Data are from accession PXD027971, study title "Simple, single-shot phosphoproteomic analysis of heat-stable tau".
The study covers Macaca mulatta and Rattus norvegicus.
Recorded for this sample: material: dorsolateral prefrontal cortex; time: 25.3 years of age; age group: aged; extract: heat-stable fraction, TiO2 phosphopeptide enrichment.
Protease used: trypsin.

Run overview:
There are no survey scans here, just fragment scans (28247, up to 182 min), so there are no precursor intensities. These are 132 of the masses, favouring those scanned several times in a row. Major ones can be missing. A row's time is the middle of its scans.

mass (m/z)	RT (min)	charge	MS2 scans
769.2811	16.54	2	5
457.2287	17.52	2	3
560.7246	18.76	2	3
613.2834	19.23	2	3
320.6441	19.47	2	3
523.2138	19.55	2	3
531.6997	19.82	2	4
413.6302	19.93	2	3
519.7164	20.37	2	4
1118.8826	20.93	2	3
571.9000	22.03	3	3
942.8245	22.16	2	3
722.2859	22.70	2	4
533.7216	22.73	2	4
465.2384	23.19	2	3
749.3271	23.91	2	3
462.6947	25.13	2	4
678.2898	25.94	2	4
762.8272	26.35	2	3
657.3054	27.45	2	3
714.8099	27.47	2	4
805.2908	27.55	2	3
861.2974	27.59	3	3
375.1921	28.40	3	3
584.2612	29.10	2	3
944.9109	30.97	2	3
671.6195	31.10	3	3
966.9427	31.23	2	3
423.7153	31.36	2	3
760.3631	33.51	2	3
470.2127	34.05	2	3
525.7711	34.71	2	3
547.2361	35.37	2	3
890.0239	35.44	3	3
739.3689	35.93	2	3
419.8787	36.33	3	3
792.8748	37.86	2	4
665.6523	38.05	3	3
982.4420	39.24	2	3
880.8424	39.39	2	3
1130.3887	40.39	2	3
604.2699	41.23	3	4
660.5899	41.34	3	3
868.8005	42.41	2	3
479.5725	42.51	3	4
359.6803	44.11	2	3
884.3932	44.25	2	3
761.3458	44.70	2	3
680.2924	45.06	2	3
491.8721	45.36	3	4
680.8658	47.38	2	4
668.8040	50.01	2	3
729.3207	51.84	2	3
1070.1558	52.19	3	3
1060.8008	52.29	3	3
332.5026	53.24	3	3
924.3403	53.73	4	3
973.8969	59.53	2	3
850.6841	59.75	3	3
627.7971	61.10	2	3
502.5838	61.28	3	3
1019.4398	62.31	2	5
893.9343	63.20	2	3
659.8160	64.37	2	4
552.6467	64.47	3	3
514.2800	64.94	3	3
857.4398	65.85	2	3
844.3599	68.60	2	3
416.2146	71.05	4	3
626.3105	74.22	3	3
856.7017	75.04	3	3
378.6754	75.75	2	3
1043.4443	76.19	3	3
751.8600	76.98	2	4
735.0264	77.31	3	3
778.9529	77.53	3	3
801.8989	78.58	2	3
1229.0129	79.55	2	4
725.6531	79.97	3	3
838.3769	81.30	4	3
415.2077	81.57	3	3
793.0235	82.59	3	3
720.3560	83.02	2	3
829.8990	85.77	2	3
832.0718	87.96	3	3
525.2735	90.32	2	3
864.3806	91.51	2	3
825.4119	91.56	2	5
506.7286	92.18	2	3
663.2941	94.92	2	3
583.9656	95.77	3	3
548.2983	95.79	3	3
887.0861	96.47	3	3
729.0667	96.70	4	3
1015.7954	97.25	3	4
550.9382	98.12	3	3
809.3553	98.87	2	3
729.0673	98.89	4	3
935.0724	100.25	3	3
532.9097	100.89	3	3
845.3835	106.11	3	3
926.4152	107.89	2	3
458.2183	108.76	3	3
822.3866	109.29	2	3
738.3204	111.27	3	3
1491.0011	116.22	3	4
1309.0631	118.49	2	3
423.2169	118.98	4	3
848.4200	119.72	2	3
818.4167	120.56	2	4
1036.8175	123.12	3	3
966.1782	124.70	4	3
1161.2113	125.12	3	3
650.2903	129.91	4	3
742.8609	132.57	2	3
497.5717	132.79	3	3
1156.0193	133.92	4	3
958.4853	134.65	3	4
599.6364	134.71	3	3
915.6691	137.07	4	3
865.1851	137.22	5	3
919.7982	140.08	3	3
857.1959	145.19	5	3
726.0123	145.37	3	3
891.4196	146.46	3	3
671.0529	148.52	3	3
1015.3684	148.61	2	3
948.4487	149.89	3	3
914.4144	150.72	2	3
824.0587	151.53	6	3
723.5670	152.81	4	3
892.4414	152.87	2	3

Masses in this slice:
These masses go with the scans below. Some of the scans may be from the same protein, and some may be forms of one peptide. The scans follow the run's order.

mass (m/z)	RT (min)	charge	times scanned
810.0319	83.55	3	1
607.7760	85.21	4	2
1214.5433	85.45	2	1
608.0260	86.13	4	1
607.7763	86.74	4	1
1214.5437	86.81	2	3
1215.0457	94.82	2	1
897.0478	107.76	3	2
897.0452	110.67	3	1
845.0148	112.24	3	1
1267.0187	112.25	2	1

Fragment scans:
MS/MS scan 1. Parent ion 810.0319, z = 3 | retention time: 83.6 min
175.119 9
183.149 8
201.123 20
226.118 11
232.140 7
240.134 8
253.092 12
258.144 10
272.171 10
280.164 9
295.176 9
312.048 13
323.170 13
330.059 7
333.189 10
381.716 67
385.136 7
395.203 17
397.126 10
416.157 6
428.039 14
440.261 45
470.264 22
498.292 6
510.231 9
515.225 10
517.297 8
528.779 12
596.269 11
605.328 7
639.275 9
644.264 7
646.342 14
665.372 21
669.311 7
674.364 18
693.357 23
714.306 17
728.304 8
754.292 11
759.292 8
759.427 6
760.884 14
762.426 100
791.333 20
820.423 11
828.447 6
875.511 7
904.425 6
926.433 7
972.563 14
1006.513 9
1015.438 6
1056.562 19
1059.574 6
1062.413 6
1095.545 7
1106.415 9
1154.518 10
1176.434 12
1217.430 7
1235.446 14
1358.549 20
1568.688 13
Peak annotations: {"175.119": "y1", "440.261": "y4", "665.372": "y6", "333.189": "y6++", "762.426": "y7", "381.716": "y7++", "875.511": "y8", "972.563": "y9", "253.092": "b2", "416.157": "b3", "515.225": "b4", "644.264": "b5", "759.292": "b6", "1176.434": "b11", "1358.549": "b13-H3PO4", "728.304": "b14-H3PO4++", "1568.688": "b15-H3PO4", "226.118": "internal-PQ", "323.170": "internal-PPQ"}
Peptide call: HDYVEDSSEGGLS[+79.9663]PLPPQPPAR - 98%
Source protein: Bassoon presynaptic cytomatrix protein (BSN, F7G7A7)

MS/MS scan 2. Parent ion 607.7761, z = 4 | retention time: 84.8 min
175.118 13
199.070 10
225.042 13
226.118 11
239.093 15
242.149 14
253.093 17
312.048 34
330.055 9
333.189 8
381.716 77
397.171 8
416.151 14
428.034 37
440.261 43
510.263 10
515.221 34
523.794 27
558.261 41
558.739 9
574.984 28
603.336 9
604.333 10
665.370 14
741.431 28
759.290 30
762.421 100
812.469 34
Same neutral mass as scan 1, in a different charge state. Recurring here: that scan's b4, b6, y1, y4, y6, y6++, y7 and y7++.
Peak annotations: {"175.118": "y1", "440.261": "y4", "665.370": "y6", "333.189": "y6++", "762.421": "y7", "381.716": "y7++", "253.093": "b2", "416.151": "b3", "515.221": "b4", "759.290": "b6", "226.118": "internal-PQ"}
Peptide call: HDYVEDSSEGGLS[+79.9663]PLPPQPPAR - 55%; else HDYVEDS[+79.9663]SEGGLSPLPPQPPAR - 20%; else HDYVEDSS[+79.9663]EGGLSPLPPQPPAR - 15%
Source protein: Bassoon presynaptic cytomatrix protein (BSN, F7G7A7)

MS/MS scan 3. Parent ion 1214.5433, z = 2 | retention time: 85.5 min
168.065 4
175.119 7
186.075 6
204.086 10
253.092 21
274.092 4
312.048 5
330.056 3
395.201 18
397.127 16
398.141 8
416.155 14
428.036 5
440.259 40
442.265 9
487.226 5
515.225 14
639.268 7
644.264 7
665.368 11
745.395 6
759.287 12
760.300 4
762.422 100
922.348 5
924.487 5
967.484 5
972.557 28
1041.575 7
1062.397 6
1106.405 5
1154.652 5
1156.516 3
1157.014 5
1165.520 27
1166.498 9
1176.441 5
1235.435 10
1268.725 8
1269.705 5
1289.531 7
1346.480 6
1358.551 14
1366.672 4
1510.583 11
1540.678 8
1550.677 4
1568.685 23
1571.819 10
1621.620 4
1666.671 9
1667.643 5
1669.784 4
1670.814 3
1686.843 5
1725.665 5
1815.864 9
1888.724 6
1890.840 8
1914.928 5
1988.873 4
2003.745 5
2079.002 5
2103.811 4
The same neutral mass as scan 1, in a different charge state, but 2 min later. Shared peaks include that scan's b5, b6, b11, y1, y4, y6, y7 and y9.
Peak annotations: {"175.119": "y1", "440.259": "y4", "665.368": "y6", "762.422": "y7", "972.557": "y9", "1366.672": "y13", "1669.784": "y16", "253.092": "b2", "416.155": "b3", "515.225": "b4", "644.264": "b5", "759.287": "b6", "1062.397": "b9", "1176.441": "b11", "1289.531": "b12", "1666.671": "b15", "745.395": "y7-NH3", "1041.575": "y10-H3PO4", "1154.652": "y11-H3PO4", "1571.819": "y16-H3PO4", "1686.843": "y17-H3PO4", "1815.864": "y18-H3PO4", "1914.928": "y19-H3PO4", "398.141": "b3-H2O", "1358.551": "b13-H3PO4", "1568.685": "b15-H3PO4", "1890.840": "b18-H3PO4", "487.226": "a4"}
Peptide call: HDYVEDSSEGGLS[+79.9663]PLPPQPPAR - 99%
Source protein: Bassoon presynaptic cytomatrix protein (BSN, F7G7A7)

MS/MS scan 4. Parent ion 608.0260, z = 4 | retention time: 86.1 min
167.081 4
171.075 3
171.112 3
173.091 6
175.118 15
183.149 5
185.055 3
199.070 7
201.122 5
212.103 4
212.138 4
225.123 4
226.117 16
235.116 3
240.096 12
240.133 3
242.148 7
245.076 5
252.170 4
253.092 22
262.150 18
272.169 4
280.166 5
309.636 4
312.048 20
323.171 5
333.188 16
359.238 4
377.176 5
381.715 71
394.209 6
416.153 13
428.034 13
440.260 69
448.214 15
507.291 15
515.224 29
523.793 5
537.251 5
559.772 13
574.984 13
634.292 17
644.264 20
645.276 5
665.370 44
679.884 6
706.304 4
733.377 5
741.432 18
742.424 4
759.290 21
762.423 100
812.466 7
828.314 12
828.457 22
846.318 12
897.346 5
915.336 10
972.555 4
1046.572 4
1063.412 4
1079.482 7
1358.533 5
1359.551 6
Peak annotations: {"175.118": "y1", "440.260": "y4", "665.370": "y6", "333.188": "y6++", "762.423": "y7", "381.715": "y7++", "972.555": "y9", "253.092": "b2", "416.153": "b3", "515.224": "b4", "644.264": "b5", "759.290": "b6", "846.318": "b7", "1079.482": "y20-H2O++", "828.314": "b7-H2O", "915.336": "b8-H2O", "1358.533": "b13-H3PO4", "171.112": "internal-GL", "226.117": "internal-PQ", "245.076": "internal-ED", "323.171": "internal-PPQ", "394.209": "internal-QPPA"}
Peptide call: HDYVEDSSEGGLS[+79.9663]PLPPQPPAR as its M+1 isotope - 75%; else HDYVEDSS[+79.9663]EGGLSPLPPQPPAR as its M+1 isotope - 20%
Source protein: Bassoon presynaptic cytomatrix protein (BSN, F7G7A7)

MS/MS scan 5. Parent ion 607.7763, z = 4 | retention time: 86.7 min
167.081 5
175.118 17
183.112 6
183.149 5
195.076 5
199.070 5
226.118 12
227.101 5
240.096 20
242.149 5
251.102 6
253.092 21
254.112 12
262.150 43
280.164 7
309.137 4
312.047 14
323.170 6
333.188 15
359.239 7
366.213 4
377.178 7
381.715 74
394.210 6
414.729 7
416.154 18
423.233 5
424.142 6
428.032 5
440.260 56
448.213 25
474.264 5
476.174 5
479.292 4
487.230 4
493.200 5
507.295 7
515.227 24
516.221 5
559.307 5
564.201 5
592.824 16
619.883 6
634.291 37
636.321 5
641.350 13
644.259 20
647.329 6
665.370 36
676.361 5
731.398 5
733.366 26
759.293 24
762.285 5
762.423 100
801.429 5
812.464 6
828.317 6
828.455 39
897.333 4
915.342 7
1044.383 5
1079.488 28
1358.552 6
Same neutral mass as scan 1, in a different charge state, but 3 min later. Shared peaks include that scan's b5, b6, y1, y4, y6, y6++, y7 and y7++.
Peak annotations: {"175.118": "y1", "440.260": "y4", "665.370": "y6", "333.188": "y6++", "762.423": "y7", "381.715": "y7++", "253.092": "b2", "416.154": "b3", "515.227": "b4", "644.259": "b5", "759.293": "b6", "423.233": "y4-NH3", "1079.488": "y20-H2O++", "828.317": "b7-H2O", "915.342": "b8-H2O", "1044.383": "b9-H2O", "1358.552": "b13-H3PO4", "487.230": "a4", "226.118": "internal-PQ", "323.170": "internal-PPQ", "394.210": "internal-QPPA"}
Peptide call: HDYVEDSSEGGLS[+79.9663]PLPPQPPAR - 55%; else HDYVEDS[+79.9663]SEGGLSPLPPQPPAR - 20%; else HDYVEDSS[+79.9663]EGGLSPLPPQPPAR - 15%
Source protein: Bassoon presynaptic cytomatrix protein (BSN, F7G7A7)

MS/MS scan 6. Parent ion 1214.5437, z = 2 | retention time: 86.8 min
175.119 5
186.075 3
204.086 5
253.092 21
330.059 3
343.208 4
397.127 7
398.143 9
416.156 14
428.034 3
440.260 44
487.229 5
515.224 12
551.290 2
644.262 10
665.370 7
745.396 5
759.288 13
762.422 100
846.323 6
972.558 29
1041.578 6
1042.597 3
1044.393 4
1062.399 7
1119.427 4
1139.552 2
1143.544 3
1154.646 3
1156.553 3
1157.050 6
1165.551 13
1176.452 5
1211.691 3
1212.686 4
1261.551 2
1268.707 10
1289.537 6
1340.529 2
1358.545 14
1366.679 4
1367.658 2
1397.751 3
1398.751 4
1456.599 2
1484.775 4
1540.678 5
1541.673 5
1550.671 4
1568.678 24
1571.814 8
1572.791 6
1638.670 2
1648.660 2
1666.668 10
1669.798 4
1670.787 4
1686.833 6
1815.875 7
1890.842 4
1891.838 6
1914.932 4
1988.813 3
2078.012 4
Same precursor as scan 3. Recurring here: that scan's b15, y1, y4, y6, y7, y9, y13 and y16.
Peak annotations: {"175.119": "y1", "343.208": "y3", "440.260": "y4", "665.370": "y6", "762.422": "y7", "972.558": "y9", "1139.552": "y10", "1366.679": "y13", "1669.798": "y16", "253.092": "b2", "416.156": "b3", "515.224": "b4", "644.262": "b5", "759.288": "b6", "846.323": "b7", "1062.399": "b9", "1119.427": "b10", "1176.452": "b11", "1289.537": "b12", "1666.668": "b15", "1988.813": "b18", "551.290": "y5-NH3", "745.396": "y7-NH3", "1041.578": "y10-H3PO4", "1154.646": "y11-H3PO4", "1211.691": "y12-H3PO4", "1268.707": "y13-H3PO4", "1397.751": "y14-H3PO4", "1484.775": "y15-H3PO4", "1571.814": "y16-H3PO4", "1686.833": "y17-H3PO4", "1815.875": "y18-H3PO4", "1914.932": "y19-H3PO4", "2078.012": "y20-H3PO4", "398.143": "b3-H2O", "1044.393": "b9-H2O", "1358.545": "b13-H3PO4", "1568.678": "b15-H3PO4", "1648.660": "b15-H2O", "1890.842": "b18-H3PO4", "487.229": "a4", "1638.670": "a15", "1165.551": "parent-H3PO4++", "1212.686": "y12-H3PO4 M+1", "1398.751": "y14-H3PO4 M+1", "1670.787": "y16 M+1", "1891.838": "b18-H3PO4 M+1"}
Peptide call: HDYVEDSSEGGLS[+79.9663]PLPPQPPAR - 99%
Source protein: Bassoon presynaptic cytomatrix protein (BSN, F7G7A7)

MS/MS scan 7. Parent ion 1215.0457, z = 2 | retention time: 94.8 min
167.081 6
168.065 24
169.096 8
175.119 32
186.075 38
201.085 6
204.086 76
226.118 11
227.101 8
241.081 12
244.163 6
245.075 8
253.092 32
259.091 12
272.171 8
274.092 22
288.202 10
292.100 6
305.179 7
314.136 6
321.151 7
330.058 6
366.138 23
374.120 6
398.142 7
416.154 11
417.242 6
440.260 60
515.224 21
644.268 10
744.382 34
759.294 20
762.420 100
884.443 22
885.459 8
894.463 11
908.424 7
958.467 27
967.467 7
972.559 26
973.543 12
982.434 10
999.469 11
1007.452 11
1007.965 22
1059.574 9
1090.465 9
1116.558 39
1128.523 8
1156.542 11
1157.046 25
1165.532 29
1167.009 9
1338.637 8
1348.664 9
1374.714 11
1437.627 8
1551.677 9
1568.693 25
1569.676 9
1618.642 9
Peak annotations: {"175.119": "y1", "440.260": "y4", "762.420": "y7", "972.559": "y9", "253.092": "b2", "416.154": "b3", "515.224": "b4", "644.268": "b5", "759.294": "b6", "1348.664": "y13-H2O", "398.142": "b3-H2O", "1568.693": "b15-H3PO4"}
Peptide call: HDYVEDSSEGGLS[+79.9663]PLPPQPPAR as its M+1 isotope - 35%; else HDYVEDSS[+79.9663]EGGLSPLPPQPPAR as its M+1 isotope - 30%; else HDYVEDS[+79.9663]SEGGLSPLPPQPPAR as its M+1 isotope - 25%
Source protein: Bassoon presynaptic cytomatrix protein (BSN, F7G7A7)

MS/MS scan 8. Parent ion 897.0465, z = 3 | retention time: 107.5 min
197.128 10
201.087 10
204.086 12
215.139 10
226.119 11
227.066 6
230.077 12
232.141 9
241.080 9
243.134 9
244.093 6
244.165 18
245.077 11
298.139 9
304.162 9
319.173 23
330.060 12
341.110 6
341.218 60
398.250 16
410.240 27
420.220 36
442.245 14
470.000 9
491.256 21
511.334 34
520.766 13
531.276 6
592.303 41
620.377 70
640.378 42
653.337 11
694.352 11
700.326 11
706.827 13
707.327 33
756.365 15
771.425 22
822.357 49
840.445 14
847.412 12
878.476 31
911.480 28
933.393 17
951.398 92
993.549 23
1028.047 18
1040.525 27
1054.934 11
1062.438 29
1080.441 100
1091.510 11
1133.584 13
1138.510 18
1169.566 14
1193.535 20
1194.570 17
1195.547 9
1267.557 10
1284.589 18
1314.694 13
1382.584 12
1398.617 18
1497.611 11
Peak annotations: {"232.141": "y2", "319.173": "y3", "420.220": "y4", "491.256": "y5", "592.303": "y6", "707.327": "y7", "822.357": "y8", "951.398": "y9", "1080.441": "y10", "1193.535": "y11", "398.250": "b3", "511.334": "b4", "640.378": "b5", "771.425": "b6", "1138.510": "b9", "1267.557": "b10", "1382.584": "b11", "933.393": "y9-H2O", "1062.438": "y10-H2O", "840.445": "b7-H3PO4", "911.480": "b8-H3PO4", "1040.525": "b9-H3PO4", "520.766": "b9-H3PO4++", "1169.566": "b10-H3PO4", "1284.589": "b11-H3PO4", "1398.617": "b12-H3PO4", "756.365": "b13-H3PO4++", "201.087": "internal-AE", "215.139": "internal-LE-CO", "227.066": "internal-ED-H2O", "230.077": "internal-DN", "243.134": "internal-LE", "245.077": "internal-ED"}
Peptide call: RQILEMS[+79.9663]AEEDNLEEDDTATSGR - 99%
Source protein: Bassoon presynaptic cytomatrix protein (BSN, F7G7A7)

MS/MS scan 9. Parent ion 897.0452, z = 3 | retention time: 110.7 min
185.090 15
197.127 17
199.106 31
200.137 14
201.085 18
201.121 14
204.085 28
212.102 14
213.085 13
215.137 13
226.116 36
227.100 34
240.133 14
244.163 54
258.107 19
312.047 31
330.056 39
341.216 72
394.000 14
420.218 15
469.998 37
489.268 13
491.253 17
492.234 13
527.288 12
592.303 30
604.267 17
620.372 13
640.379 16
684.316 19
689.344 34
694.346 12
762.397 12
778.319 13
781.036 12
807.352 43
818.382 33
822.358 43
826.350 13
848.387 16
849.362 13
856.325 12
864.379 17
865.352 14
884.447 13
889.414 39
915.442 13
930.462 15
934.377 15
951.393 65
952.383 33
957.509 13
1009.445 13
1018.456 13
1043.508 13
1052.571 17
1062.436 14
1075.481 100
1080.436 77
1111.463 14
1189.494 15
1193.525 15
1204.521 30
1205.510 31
The same precursor as scan 8, but 3 min later. The peaks in common include that scan's b5, y4, y5, y6, y8, y9, y10 and y11.
Peak annotations: {"420.218": "y4", "491.253": "y5", "592.303": "y6", "822.358": "y8", "951.393": "y9", "1080.436": "y10", "1193.525": "y11", "640.379": "b5", "1009.445": "b8", "934.377": "b15++", "1062.436": "y10-H2O", "864.379": "parent-H3PO4+++"}
Peptide call: RQILEMS[+79.9663]AEEDNLEEDDTATSGR - 90%
Source protein: Bassoon presynaptic cytomatrix protein (BSN, F7G7A7)

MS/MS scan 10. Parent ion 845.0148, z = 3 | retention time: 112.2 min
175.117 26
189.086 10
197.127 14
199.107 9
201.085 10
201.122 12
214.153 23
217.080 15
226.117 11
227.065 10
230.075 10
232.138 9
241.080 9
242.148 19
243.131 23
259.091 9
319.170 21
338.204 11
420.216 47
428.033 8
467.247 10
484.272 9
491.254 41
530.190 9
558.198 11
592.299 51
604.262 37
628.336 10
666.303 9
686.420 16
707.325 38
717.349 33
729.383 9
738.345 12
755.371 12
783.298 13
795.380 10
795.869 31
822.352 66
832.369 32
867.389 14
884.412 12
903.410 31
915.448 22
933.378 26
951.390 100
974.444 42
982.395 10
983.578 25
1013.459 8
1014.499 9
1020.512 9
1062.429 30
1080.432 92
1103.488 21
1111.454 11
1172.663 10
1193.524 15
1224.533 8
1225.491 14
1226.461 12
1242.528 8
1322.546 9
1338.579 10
Relative to scan 9, this peptide measures about 156.09 Da lighter. Recurring here: scan 9's y4, y5, y6, y8, y9, y10 and y11.
Peak annotations: {"175.117": "y1", "232.138": "y2", "319.170": "y3", "420.216": "y4", "491.254": "y5", "592.299": "y6", "707.325": "y7", "822.352": "y8", "951.390": "y9", "1080.432": "y10", "1193.524": "y11", "242.148": "b2", "484.272": "b4", "982.395": "b8", "1226.461": "b10", "933.378": "y9-H2O", "1062.429": "y10-H2O", "338.204": "b3-NH3", "467.247": "b4-NH3", "755.371": "b7-H3PO4", "884.412": "b8-H3PO4", "1013.459": "b9-H3PO4", "1242.528": "b11-H3PO4", "214.153": "a2", "189.086": "internal-TS", "201.085": "internal-AE", "217.080": "internal-DT", "230.075": "internal-DN", "241.080": "internal-EE-H2O", "243.131": "internal-LE", "259.091": "internal-EE"}
Peptide call: QILEMS[+79.9663]AEEDNLEEDDTATSGR - 99%
Source protein: Bassoon presynaptic cytomatrix protein (BSN, F7G7A7)

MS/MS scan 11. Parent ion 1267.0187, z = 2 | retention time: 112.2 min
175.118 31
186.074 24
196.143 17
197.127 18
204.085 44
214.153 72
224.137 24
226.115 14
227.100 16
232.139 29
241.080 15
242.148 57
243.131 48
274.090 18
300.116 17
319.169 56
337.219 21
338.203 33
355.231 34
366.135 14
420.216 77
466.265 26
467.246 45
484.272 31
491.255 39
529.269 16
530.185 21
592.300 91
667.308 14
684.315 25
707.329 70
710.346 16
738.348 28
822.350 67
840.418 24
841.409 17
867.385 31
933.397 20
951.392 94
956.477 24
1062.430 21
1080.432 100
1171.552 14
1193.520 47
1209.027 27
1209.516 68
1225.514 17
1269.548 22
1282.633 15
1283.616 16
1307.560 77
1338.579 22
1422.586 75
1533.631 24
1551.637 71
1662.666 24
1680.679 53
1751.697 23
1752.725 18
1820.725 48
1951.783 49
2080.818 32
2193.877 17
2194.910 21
The same neutral mass as scan 10, in a different charge state and at about the same time. Shared peaks include that scan's y4, y5, y6, y7, y8, y9, y10 and y11.
Peak annotations: {"175.118": "y1", "232.139": "y2", "319.169": "y3", "420.216": "y4", "491.255": "y5", "592.300": "y6", "707.329": "y7", "822.350": "y8", "951.392": "y9", "1080.432": "y10", "1193.520": "y11", "1307.560": "y12", "1422.586": "y13", "1551.637": "y14", "1680.679": "y15", "1751.697": "y16", "242.148": "b2", "355.231": "b3", "484.272": "b4", "1062.430": "y10-H2O", "1533.631": "y14-H2O", "1662.666": "y15-H2O", "1820.725": "y17-H3PO4", "1951.783": "y18-H3PO4", "2080.818": "y19-H3PO4", "2193.877": "y20-H3PO4", "224.137": "b2-H2O", "337.219": "b3-H2O", "338.203": "b3-NH3", "466.265": "b4-H2O", "467.246": "b4-NH3", "214.153": "a2", "243.131": "internal-LE"}
Peptide call: QILEMS[+79.9663]AEEDNLEEDDTATSGR - 99%
Source protein: Bassoon presynaptic cytomatrix protein (BSN, F7G7A7)

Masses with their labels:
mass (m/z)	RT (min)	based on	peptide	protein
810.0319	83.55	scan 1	HDYVEDSSEGGLS[+79.9663]PLPPQPPAR	BSN
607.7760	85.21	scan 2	HDYVEDSSEGGLS[+79.9663]PLPPQPPAR (site uncertain)	BSN
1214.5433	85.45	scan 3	HDYVEDSSEGGLS[+79.9663]PLPPQPPAR	BSN
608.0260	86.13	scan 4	HDYVEDSSEGGLS[+79.9663]PLPPQPPAR as its M+1 isotope (site uncertain)	BSN
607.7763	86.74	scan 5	HDYVEDSSEGGLS[+79.9663]PLPPQPPAR (site uncertain)	BSN
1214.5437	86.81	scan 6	HDYVEDSSEGGLS[+79.9663]PLPPQPPAR	BSN
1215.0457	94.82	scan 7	HDYVEDSSEGGLS[+79.9663]PLPPQPPAR as its M+1 isotope (site uncertain)	BSN
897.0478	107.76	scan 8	RQILEMS[+79.9663]AEEDNLEEDDTATSGR	BSN
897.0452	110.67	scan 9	RQILEMS[+79.9663]AEEDNLEEDDTATSGR	BSN
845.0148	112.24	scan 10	QILEMS[+79.9663]AEEDNLEEDDTATSGR	BSN
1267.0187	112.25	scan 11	QILEMS[+79.9663]AEEDNLEEDDTATSGR	BSN

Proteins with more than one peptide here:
- Scans 1, 2, 3, 4, 5, 6, 7, 8, 9, 10 and 11: 3 peptides of Bassoon presynaptic cytomatrix protein (BSN, F7G7A7). These scans cover residues 592-613 and 625-647 of its 3722 residues.